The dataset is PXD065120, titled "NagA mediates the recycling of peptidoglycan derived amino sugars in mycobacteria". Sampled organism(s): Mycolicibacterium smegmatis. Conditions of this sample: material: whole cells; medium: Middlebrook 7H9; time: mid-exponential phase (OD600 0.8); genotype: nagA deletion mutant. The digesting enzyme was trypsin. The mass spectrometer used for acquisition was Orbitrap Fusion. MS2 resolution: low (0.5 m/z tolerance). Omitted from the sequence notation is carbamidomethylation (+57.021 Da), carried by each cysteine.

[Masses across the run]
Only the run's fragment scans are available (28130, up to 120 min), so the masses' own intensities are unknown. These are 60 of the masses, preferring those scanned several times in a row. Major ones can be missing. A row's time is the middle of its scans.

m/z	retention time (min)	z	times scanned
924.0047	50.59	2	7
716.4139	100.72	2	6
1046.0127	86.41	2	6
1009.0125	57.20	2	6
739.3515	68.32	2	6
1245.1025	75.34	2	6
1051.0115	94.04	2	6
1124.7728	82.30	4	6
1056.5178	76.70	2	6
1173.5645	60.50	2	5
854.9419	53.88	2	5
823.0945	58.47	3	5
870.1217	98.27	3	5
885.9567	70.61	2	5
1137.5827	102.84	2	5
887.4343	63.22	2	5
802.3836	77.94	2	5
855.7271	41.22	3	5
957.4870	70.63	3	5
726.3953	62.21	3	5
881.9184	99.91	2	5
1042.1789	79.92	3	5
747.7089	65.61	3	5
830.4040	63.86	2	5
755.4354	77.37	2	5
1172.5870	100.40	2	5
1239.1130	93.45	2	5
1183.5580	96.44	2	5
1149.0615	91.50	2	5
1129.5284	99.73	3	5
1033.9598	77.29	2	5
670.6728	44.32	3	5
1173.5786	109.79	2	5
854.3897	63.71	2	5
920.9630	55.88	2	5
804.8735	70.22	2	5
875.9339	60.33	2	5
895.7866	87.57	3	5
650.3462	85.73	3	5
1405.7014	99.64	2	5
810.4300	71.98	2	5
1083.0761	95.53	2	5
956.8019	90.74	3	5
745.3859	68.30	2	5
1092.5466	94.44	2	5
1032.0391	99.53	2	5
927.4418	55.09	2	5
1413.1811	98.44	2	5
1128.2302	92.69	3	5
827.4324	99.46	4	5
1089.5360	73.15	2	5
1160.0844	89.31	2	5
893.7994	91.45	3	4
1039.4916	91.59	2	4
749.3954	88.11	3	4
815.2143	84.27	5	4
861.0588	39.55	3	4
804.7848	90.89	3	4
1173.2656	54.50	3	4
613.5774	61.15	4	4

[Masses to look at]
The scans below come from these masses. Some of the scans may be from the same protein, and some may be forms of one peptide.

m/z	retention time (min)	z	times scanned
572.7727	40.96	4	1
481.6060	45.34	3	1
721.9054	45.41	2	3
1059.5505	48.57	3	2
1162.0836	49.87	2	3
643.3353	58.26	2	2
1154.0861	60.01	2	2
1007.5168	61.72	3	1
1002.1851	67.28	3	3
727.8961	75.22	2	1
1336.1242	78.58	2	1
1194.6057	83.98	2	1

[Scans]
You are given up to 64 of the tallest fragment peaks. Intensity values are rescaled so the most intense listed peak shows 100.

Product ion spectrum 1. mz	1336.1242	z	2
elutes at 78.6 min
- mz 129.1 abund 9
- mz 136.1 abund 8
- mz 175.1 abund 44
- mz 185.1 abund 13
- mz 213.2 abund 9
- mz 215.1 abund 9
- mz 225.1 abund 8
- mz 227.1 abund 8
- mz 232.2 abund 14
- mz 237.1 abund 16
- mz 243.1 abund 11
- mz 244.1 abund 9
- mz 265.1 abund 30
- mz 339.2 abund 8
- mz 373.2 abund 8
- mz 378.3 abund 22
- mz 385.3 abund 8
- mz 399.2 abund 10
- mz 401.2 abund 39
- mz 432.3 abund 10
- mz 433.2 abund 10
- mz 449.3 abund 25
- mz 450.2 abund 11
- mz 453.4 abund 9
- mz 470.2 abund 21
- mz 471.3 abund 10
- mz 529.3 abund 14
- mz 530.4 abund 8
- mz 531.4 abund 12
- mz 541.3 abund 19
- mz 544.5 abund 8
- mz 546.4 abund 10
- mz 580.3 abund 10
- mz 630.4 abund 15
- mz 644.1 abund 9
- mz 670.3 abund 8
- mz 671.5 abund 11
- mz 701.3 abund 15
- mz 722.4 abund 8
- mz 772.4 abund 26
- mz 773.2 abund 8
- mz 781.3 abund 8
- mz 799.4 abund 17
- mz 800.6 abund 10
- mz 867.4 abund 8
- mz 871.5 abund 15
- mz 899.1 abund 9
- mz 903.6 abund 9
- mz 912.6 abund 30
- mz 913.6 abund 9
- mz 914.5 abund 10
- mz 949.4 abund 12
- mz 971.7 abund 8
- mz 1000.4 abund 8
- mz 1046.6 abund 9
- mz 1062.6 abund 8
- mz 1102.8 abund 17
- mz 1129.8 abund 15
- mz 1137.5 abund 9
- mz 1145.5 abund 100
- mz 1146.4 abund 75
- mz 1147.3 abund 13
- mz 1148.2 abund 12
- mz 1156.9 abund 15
First choice: TYLAMCSVEGGMEIEEVAATKPER
How sure: high, 99%
Source protein: Succinate--CoA ligase [ADP-forming] subunit beta (sucC, A0R3M4)
Peak identities:
  175.1 y1
  401.2 y3
  529.3 y4
  630.4 y5
  701.3 y6
  772.4 y7
  871.5 y8
  1046.6 y19 2+
  265.1 b2
  378.3 b3
  449.3 b4
  580.3 b5
  722.4 b6-H2O
  237.1 a2
  799.4 a7
  136.1 immonium Y
  773.2 y7 isotope

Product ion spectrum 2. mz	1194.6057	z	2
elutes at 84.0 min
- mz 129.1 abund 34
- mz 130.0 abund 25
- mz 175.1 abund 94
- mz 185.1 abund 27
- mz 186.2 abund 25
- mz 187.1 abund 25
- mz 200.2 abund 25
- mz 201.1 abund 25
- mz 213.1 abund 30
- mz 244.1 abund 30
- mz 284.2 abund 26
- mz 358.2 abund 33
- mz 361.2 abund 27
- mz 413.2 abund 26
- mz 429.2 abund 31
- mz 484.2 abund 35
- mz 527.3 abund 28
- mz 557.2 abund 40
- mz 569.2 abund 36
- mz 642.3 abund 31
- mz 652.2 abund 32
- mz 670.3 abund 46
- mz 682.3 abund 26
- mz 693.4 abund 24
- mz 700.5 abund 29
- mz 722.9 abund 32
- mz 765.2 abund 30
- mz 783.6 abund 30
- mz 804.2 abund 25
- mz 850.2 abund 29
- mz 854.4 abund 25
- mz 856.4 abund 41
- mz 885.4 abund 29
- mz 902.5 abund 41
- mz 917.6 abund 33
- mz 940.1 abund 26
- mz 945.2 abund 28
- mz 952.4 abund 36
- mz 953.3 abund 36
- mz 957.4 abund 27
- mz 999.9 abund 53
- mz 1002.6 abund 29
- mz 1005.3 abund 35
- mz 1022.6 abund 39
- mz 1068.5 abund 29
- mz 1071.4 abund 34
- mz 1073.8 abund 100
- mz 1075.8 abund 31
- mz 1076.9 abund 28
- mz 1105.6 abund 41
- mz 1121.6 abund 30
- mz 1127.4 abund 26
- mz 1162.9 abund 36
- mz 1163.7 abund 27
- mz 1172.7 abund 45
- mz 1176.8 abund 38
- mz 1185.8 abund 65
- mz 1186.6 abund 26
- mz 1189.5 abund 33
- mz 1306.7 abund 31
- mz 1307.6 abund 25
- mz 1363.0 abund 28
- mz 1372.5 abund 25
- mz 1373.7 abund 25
First choice: TPDDQILALDGKVTLDENAGFR
How sure: high, 99%
Source protein: Succinate--CoA ligase [ADP-forming] subunit beta (sucC, A0R3M4)
Peak identities:
  175.1 y1
  693.4 y6
  1022.6 y9
  1121.6 y10
  1306.7 y12
  429.2 b4
  557.2 b5
  670.3 b6
  783.6 b7
  854.4 b8
  361.2 y3-H2O
  652.2 b6-H2O
  765.2 b7-H2O
  1185.8 precursor-H2O 2+
  1307.6 y12 isotope

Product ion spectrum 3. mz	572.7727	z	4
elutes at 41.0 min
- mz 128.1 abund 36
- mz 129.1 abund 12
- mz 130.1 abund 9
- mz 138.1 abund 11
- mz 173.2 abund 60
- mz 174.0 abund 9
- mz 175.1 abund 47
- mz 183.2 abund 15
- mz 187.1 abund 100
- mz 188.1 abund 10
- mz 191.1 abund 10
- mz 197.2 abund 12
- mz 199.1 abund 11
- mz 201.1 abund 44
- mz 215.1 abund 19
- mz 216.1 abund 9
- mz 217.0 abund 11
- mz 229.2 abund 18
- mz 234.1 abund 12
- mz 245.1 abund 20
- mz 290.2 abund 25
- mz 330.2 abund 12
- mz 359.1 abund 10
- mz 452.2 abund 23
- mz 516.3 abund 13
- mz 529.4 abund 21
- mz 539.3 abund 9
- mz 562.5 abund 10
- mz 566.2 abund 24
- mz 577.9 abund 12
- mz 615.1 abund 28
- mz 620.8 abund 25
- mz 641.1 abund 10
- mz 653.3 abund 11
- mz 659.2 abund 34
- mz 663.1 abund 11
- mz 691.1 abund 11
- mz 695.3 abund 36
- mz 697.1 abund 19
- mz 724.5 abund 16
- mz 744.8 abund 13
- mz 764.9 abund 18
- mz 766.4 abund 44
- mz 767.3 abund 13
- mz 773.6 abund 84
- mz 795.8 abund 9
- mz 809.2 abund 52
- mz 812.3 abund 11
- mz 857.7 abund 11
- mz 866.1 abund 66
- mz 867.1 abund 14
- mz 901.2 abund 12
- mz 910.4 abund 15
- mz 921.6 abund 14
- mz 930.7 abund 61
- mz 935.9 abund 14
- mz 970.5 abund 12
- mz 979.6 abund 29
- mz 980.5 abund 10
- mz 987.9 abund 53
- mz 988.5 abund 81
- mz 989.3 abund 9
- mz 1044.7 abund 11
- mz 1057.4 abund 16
First choice: VTLDENAGFRQPGHAEFEDR
How sure: high, 99%
Source protein: Succinate--CoA ligase [ADP-forming] subunit beta (sucC, A0R3M4)
Peak identities:
  175.1 y1
  290.2 y2
  566.2 y4
  695.3 y5
  766.4 y6
  452.2 y7 2+
  529.4 y9 2+
  744.8 y12 2+
  773.6 y13 2+
  809.2 y14 2+
  866.1 y15 2+
  577.9 y15 3+
  930.7 y16 2+
  987.9 y17 2+
  659.2 y17 3+
  1044.7 y18 2+
  201.1 b2
  183.2 b2-H2O
  173.2 a2
  1057.4 y9 or b19 2+
  767.3 y6 isotope

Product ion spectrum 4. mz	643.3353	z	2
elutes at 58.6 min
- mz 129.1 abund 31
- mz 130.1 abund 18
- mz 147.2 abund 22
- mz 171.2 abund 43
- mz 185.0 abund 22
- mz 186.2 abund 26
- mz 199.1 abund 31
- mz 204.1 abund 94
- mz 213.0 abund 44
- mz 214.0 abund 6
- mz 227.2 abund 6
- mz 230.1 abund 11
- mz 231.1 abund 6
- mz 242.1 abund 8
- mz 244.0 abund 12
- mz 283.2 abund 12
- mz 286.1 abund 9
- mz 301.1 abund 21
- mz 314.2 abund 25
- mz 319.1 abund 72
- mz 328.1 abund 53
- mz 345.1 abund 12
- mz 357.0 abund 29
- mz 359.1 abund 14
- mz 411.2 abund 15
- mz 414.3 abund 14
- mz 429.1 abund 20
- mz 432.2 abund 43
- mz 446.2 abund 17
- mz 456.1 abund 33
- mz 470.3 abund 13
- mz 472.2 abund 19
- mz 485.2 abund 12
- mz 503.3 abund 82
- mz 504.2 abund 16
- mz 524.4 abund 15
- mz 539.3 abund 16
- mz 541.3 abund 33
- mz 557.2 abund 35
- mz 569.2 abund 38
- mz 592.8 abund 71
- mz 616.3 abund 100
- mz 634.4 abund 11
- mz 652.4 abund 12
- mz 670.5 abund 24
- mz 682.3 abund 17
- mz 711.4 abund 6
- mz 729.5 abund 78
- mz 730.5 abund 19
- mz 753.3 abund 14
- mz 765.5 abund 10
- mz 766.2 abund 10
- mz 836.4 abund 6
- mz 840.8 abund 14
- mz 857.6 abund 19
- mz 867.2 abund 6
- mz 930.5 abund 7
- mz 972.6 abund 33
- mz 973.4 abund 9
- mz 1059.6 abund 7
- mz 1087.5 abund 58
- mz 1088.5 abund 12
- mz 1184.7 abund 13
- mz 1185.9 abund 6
Compared with scan 2, this peptide measures about 1102.54 Da lighter. Recurring here: that scan's b4 and b5. Shifted by that mass: scan 2's y12 to 204.1 (y2 here).
First choice: TPDDQILALDGK
How sure: high, 99%
Source protein: Succinate--CoA ligase [ADP-forming] subunit beta (sucC, A0R3M4)
Peak identities:
  147.2 y1
  204.1 y2
  319.1 y3
  432.2 y4
  503.3 y5
  616.3 y6
  729.5 y7
  857.6 y8
  972.6 y9
  1087.5 y10
  1184.7 y11
  592.8 y11 2+
  199.1 b2
  314.2 b3
  429.1 b4
  557.2 b5
  129.1 y1-H2O
  186.2 y2-H2O
  301.1 y3-H2O
  414.3 y4-H2O
  485.2 y5-H2O
  711.4 y7-H2O
  411.2 b4-H2O
  539.3 b5-H2O
  652.4 b6-H2O
  836.4 b8-H2O
  171.2 a2
  286.1 a3
  634.4 precursor-H2O 2+
  504.2 y5 isotope
  730.5 y7 isotope
  973.4 y9 isotope
  1088.5 y10 isotope

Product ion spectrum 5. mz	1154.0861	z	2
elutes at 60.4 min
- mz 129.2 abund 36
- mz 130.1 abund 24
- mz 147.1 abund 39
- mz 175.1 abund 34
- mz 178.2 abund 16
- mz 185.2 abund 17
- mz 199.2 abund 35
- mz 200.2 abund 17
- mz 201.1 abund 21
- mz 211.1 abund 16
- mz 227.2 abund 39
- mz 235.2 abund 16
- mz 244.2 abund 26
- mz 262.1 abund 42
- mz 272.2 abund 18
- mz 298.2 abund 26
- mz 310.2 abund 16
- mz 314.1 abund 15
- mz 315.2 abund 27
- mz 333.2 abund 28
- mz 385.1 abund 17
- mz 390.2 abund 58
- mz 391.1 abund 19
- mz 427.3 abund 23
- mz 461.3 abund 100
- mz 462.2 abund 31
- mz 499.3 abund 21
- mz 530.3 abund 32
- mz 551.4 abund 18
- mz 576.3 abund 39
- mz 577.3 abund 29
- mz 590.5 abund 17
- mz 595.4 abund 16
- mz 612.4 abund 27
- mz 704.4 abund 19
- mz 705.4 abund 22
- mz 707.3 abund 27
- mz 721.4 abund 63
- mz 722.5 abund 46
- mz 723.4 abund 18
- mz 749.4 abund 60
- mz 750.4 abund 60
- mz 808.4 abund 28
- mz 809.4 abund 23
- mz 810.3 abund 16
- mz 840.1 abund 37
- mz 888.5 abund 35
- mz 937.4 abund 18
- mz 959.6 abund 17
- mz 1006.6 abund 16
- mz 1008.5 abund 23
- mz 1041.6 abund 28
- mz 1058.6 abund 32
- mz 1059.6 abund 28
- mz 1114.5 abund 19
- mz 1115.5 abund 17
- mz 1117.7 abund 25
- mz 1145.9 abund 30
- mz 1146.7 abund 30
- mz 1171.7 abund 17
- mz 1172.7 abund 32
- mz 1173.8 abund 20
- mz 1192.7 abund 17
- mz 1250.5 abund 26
First choice: ILAEANHPLVIQAETMDAGADK
How sure: high, 99%
Source protein: Succinate--CoA ligase [ADP-forming] subunit beta (sucC, A0R3M4)
Peak identities:
  147.1 y1
  262.1 y2
  333.2 y3
  390.2 y4
  461.3 y5
  576.3 y6
  707.3 y7
  808.4 y8
  937.4 y9
  1008.5 y10
  227.2 b2
  298.2 b3
  427.3 b4
  612.4 b6
  749.4 b7
  959.6 b9
  1058.6 b10
  1171.7 b11
  129.2 y1-H2O
  244.2 y2-H2O
  315.2 y3-H2O
  595.4 b6-NH3
  1041.6 b10-NH3
  199.2 a2
  721.4 a7
  1145.9 precursor-NH3 2+
  391.1 y4 isotope
  462.2 y5 isotope

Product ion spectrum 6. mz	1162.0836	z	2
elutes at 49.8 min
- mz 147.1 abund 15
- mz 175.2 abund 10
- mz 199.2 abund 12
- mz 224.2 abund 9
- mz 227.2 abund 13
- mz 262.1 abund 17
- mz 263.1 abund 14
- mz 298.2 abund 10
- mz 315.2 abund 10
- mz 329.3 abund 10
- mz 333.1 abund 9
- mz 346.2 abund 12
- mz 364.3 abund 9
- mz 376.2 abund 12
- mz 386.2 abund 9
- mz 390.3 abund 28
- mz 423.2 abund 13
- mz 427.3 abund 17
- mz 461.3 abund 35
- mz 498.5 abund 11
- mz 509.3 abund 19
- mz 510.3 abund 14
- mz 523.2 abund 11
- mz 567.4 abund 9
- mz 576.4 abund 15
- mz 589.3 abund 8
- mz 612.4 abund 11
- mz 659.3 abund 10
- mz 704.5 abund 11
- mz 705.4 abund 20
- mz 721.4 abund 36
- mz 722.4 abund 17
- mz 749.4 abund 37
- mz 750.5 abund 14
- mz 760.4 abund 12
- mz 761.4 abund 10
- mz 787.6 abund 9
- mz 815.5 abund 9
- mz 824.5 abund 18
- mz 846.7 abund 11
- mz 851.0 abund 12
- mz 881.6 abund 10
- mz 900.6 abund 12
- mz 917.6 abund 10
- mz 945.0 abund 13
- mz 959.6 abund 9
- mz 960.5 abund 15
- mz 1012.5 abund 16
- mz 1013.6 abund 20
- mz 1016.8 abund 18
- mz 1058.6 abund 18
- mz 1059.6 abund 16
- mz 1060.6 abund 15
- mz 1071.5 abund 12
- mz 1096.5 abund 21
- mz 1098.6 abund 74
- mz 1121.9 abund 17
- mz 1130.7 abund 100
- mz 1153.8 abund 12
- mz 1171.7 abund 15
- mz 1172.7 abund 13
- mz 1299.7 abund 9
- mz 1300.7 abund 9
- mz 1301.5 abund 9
Against scan 5, this peptide measures about 15.99 Da heavier. Recurring here: that scan's b10, b11, y1, y2, y3, y4, y5 and y6. Shifted by that mass: scan 5's y8 to 824.5.
First choice: ILAEANHPLVIQAETM[Oxidation]DAGADK
How sure: high, 99%
Source protein: Succinate--CoA ligase [ADP-forming] subunit beta (sucC, A0R3M4)
Peak identities:
  147.1 y1
  262.1 y2
  333.1 y3
  390.3 y4
  461.3 y5
  576.4 y6
  824.5 y8
  1013.6 y19 2+
  227.2 b2
  298.2 b3
  427.3 b4
  612.4 b6
  749.4 b7
  959.6 b9
  1058.6 b10
  1171.7 b11
  1299.7 b12
  315.2 y3-H2O
  705.4 y7-H2O
  199.2 a2
  721.4 a7
  750.5 b7 isotope
  1172.7 b11 isotope
  1300.7 b12 isotope

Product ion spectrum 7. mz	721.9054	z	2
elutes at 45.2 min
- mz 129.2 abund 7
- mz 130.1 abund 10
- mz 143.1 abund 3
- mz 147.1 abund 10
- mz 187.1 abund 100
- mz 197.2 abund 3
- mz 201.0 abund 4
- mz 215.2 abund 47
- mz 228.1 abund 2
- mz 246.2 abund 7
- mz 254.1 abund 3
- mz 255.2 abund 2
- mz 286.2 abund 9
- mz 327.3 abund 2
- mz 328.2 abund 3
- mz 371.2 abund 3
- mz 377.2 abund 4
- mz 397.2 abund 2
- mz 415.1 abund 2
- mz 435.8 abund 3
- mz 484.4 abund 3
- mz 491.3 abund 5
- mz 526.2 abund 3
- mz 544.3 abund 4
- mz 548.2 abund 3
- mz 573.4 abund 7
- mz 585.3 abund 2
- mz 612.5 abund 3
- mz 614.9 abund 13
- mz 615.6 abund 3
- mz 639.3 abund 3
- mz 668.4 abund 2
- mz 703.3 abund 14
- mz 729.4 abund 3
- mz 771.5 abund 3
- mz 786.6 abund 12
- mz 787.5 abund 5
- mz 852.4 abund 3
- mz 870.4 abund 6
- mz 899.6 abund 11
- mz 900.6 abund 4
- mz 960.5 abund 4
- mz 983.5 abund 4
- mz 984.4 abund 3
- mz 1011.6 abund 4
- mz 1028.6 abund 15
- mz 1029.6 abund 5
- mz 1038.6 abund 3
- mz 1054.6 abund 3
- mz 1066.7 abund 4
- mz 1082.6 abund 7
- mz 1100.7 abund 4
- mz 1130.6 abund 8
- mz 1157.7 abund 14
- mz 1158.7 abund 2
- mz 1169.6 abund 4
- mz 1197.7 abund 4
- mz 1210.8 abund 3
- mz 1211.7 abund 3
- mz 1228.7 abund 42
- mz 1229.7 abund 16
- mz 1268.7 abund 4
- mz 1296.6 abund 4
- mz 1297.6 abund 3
First choice: TIAEEIGRPVMVK
How sure: high, 99%
Source protein: Succinate--CoA ligase [ADP-forming] subunit beta (sucC, A0R3M4)
Peak identities:
  147.1 y1
  246.2 y2
  377.2 y3
  573.4 y5
  729.4 y6
  786.6 y7
  899.6 y8
  1028.6 y9
  1157.7 y10
  1228.7 y11
  614.9 y11 2+
  215.2 b2
  286.2 b3
  544.3 b5
  870.4 b8
  1066.7 b10
  1197.7 b11
  129.2 y1-H2O
  130.1 y1-NH3
  1011.6 y9-NH3
  1211.7 y11-NH3
  197.2 b2-H2O
  397.2 b4-H2O
  526.2 b5-H2O
  639.3 b6-H2O
  187.1 a2
  1038.6 a10
  1169.6 a11
  787.5 y7 isotope
  900.6 y8 isotope
  1029.6 y9 isotope
  1158.7 y10 isotope
  1229.7 y11 isotope

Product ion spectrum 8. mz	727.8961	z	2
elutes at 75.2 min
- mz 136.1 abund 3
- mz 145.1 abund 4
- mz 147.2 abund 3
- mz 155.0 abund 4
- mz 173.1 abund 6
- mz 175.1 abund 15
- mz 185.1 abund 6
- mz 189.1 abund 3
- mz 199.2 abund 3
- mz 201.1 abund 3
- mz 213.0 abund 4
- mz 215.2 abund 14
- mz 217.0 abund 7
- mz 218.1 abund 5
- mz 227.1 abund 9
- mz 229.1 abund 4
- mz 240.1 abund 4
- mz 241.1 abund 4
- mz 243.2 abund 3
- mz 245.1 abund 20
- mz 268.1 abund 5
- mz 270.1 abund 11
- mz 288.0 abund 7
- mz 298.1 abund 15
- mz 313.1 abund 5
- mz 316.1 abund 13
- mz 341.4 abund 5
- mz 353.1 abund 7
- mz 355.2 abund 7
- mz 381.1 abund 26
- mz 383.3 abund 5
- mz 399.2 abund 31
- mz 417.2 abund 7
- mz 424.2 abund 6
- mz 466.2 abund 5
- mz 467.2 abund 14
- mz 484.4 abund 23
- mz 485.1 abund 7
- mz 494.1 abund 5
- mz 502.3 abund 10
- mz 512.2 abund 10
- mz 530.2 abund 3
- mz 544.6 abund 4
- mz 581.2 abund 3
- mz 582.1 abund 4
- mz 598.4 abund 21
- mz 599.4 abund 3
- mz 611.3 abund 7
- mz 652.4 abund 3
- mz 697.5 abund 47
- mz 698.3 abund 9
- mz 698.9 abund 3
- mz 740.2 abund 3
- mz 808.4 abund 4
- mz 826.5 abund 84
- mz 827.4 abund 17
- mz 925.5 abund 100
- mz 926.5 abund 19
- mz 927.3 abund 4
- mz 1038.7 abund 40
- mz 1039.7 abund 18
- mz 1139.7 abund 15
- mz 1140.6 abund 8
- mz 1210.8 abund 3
First choice: EDATLVEVNPLVR
How sure: high, 99%
Source protein: Succinate--CoA ligase [ADP-forming] subunit beta (sucC, A0R3M4)
Peak identities:
  175.1 y1
  484.4 y4
  598.4 y5
  697.5 y6
  826.5 y7
  925.5 y8
  1038.7 y9
  1139.7 y10
  1210.8 y11
  245.1 b2
  316.1 b3
  417.2 b4
  530.2 b5
  466.2 y4-H2O
  467.2 y4-NH3
  808.4 y7-H2O
  227.1 b2-H2O
  298.1 b3-H2O
  399.2 b4-H2O
  512.2 b5-H2O
  611.3 b6-H2O
  217.0 a2
  288.0 a3
  502.3 a5
  599.4 y5 isotope
  698.3 y6 isotope
  827.4 y7 isotope
  926.5 y8 isotope
  1039.7 y9 isotope
  1140.6 y10 isotope

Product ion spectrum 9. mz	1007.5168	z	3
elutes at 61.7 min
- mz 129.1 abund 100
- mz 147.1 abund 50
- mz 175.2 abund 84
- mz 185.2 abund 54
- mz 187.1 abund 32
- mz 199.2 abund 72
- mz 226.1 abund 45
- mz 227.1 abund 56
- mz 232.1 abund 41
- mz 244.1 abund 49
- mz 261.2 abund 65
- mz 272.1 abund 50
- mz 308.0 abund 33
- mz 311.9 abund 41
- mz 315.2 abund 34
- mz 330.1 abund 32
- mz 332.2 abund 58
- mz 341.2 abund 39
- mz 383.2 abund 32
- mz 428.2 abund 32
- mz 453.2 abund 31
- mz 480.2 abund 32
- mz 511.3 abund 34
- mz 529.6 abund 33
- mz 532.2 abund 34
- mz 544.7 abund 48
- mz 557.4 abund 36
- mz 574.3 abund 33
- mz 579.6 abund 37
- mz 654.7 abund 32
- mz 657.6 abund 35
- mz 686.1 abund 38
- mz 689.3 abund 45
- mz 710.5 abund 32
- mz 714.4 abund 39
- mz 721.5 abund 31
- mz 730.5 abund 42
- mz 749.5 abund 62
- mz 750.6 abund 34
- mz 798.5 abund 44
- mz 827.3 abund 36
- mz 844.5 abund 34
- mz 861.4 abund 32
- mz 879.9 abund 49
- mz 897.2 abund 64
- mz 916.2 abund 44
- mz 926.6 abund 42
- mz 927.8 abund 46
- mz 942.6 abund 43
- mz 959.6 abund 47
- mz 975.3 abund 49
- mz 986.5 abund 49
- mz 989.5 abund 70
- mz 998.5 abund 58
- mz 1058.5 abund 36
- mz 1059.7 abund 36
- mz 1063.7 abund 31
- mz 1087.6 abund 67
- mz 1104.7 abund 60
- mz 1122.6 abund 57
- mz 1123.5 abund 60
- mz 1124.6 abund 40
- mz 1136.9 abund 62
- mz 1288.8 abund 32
Against scan 6, this peptide measures about 697.38 Da heavier. The peaks in common include scan 6's b2, b7, b10 and y1. Moved by the same mass: scan 6's y4 to 1087.6 (y11 here).
First choice: ILAEANHPLVIQAETM[Oxidation]DAGADKAAELANK
How sure: high, 99%
Source protein: Succinate--CoA ligase [ADP-forming] subunit beta (sucC, A0R3M4)
Peak identities:
  147.1 y1
  261.2 y2
  332.2 y3
  574.3 y5
  844.5 y8
  1087.6 y11
  861.4 y17 2+
  1136.9 y22 2+
  227.1 b2
  749.5 b7
  1058.5 b10
  686.1 b13 2+
  1288.8 b25 2+
  129.1 y1-H2O
  199.2 a2
  959.6 b9 or y9

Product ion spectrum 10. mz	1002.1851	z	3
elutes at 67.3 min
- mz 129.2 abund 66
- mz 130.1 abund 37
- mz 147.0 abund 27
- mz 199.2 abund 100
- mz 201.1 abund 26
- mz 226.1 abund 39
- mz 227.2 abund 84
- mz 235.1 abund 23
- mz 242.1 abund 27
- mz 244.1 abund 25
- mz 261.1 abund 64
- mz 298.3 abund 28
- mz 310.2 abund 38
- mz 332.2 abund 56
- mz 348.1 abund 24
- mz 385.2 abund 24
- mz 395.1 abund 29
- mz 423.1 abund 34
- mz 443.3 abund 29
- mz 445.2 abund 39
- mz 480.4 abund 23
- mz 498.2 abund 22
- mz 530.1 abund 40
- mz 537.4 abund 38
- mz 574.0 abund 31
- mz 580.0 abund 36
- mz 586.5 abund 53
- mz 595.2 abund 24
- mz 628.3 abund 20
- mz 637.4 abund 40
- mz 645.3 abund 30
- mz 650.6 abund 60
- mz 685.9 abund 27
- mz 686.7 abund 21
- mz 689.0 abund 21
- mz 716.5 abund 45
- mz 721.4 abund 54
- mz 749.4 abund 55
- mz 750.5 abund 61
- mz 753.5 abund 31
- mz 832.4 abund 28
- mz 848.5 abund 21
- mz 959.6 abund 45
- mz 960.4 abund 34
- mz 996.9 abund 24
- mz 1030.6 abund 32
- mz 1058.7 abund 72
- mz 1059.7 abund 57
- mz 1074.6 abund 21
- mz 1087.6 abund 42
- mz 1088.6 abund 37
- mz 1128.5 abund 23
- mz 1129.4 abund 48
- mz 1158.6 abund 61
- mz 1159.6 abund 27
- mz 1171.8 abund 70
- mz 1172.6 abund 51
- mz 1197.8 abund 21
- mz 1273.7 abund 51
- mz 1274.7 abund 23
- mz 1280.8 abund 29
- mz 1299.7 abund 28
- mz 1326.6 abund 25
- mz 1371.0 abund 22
Compared with scan 9, this peptide measures about 16.00 Da lighter. Shared peaks include that scan's b2, b7, b10, b13 2+, y1, y2, y3 and y11. Moved by the same mass, divided by the ion's charge: scan 9's y22 2+ to 1128.5.
First choice: ILAEANHPLVIQAETMDAGADKAAELANK
How sure: high, 99%
Source protein: Succinate--CoA ligase [ADP-forming] subunit beta (sucC, A0R3M4)
Peak identities:
  147.0 y1
  261.1 y2
  332.2 y3
  445.2 y4
  645.3 y6
  716.5 y7
  1030.6 y10
  1087.6 y11
  1158.6 y12
  580.0 y12 2+
  1273.7 y13
  637.4 y13 2+
  753.5 y15 2+
  1128.5 y22 2+
  227.2 b2
  298.3 b3
  498.2 b5
  749.4 b7
  1058.7 b10
  530.1 b10 2+
  1171.8 b11
  586.5 b11 2+
  1299.7 b12
  650.6 b12 2+
  685.9 b13 2+
  750.5 b14 2+
  129.2 y1-H2O
  244.1 y2-NH3
  628.3 y6-NH3
  595.2 b6-NH3
  199.2 a2
  1280.8 b25 2+ or y25-H2O 2+
  1059.7 b10 isotope
  1159.6 y12 isotope
  1172.6 b11 isotope
  1274.7 y13 isotope

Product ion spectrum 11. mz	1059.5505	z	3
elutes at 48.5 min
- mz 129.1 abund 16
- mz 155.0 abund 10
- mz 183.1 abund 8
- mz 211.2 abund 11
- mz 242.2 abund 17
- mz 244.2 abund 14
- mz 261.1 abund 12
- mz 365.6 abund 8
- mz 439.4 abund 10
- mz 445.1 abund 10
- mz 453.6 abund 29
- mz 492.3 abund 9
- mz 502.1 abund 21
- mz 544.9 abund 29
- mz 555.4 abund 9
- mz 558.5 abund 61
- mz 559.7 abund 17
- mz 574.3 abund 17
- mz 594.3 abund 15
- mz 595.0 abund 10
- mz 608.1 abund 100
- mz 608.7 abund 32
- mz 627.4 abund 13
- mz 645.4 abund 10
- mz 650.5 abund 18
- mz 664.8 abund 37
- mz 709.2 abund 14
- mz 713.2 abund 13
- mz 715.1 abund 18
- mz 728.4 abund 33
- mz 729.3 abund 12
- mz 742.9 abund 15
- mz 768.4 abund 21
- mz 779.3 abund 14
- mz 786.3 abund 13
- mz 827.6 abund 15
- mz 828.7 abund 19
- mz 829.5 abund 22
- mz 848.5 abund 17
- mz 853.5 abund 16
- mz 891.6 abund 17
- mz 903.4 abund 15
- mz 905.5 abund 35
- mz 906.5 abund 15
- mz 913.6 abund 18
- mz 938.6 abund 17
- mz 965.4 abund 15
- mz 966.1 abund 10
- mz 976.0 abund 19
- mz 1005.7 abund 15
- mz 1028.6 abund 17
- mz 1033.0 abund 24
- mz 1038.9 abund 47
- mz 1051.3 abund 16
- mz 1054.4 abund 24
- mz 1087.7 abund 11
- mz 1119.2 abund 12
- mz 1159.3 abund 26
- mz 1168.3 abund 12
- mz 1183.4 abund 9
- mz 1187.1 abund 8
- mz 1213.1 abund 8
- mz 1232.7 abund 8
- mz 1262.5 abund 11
Compared with scan 9, this peptide measures about 156.10 Da heavier. Recurring here: that scan's y2, y5 and y11. Shifted by that mass: scan 9's b7 to 905.5 (b8 here).
First choice: RILAEANHPLVIQAETM[Oxidation]DAGADKAAELANK
How sure: fairly high, 90%
Source protein: Succinate--CoA ligase [ADP-forming] subunit beta (sucC, A0R3M4)
Peak identities:
  261.1 y2
  445.1 y4
  574.3 y5
  645.4 y6
  1087.7 y11
  1262.5 y24 2+
  768.4 b7
  905.5 b8
  453.6 b8 2+
  558.5 b10 2+
  608.1 b11 2+
  664.8 b12 2+
  728.4 b13 2+
  828.7 b15 2+
  244.2 y2-NH3
  627.4 y6-H2O
  183.1 b3-H2O 2+
  242.2 a2
  129.1 a1 or y1-H2O
  906.5 b8 isotope

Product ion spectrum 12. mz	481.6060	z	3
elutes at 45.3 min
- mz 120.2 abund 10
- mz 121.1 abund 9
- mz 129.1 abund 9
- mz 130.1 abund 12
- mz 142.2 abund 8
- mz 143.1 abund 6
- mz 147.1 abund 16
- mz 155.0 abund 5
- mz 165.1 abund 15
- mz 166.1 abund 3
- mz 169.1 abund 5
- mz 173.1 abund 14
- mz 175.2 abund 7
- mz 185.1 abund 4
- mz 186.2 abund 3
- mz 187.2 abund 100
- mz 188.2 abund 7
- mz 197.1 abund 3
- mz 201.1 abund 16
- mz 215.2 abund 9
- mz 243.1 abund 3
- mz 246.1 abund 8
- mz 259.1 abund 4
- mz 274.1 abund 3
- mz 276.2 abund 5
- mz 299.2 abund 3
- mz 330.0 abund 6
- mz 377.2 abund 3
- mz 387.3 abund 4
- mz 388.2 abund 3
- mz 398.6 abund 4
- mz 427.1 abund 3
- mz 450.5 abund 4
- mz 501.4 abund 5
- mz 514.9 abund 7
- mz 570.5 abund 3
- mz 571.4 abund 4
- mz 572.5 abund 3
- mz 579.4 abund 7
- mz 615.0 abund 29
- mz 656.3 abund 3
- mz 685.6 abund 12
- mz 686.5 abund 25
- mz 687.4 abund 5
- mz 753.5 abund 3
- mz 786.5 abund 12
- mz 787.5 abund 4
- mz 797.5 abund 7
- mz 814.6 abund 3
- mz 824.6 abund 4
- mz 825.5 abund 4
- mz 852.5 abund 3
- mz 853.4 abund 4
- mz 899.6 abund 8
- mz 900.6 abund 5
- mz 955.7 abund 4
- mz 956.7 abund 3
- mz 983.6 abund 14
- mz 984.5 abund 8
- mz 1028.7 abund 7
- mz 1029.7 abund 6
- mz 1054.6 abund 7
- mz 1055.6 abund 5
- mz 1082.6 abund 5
The same neutral mass as scan 7, in a different charge state and at about the same time. Recurring here: scan 7's b2, y1, y3, y7, y8, y9 and y11 2+.
First choice: TIAEEIGRPVMVK
How sure: high, 99%
Source protein: Succinate--CoA ligase [ADP-forming] subunit beta (sucC, A0R3M4)
Peak identities:
  147.1 y1
  377.2 y3
  786.5 y7
  899.6 y8
  450.5 y8 2+
  1028.7 y9
  514.9 y9 2+
  579.4 y10 2+
  615.0 y11 2+
  215.2 b2
  129.1 y1-H2O
  130.1 y1-NH3
  852.5 b8-H2O
  187.2 a2
  686.5 a7
  787.5 y7 isotope
  900.6 y8 isotope

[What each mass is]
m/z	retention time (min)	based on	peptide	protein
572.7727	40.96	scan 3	VTLDENAGFRQPGHAEFEDR	sucC
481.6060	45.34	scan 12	TIAEEIGRPVMVK	sucC
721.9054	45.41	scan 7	TIAEEIGRPVMVK	sucC
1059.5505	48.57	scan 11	RILAEANHPLVIQAETM[Oxidation]DAGADKAAELANK	sucC
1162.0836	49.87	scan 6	ILAEANHPLVIQAETM[Oxidation]DAGADK	sucC
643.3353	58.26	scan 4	TPDDQILALDGK	sucC
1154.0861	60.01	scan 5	ILAEANHPLVIQAETMDAGADK	sucC
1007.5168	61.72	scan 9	ILAEANHPLVIQAETM[Oxidation]DAGADKAAELANK	sucC
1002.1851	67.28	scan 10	ILAEANHPLVIQAETMDAGADKAAELANK	sucC
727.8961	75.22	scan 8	EDATLVEVNPLVR	sucC
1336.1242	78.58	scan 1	TYLAMCSVEGGMEIEEVAATKPER	sucC
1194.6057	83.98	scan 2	TPDDQILALDGKVTLDENAGFR	sucC

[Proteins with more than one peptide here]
- Scans 1, 2, 3, 4, 5, 6, 7, 8, 9, 10, 11 and 12: 9 peptides of Succinate--CoA ligase [ADP-forming] subunit beta (sucC, A0R3M4). These scans cover residues 33-45, 112-135, 183-227 and 358-387 of its 387 residues.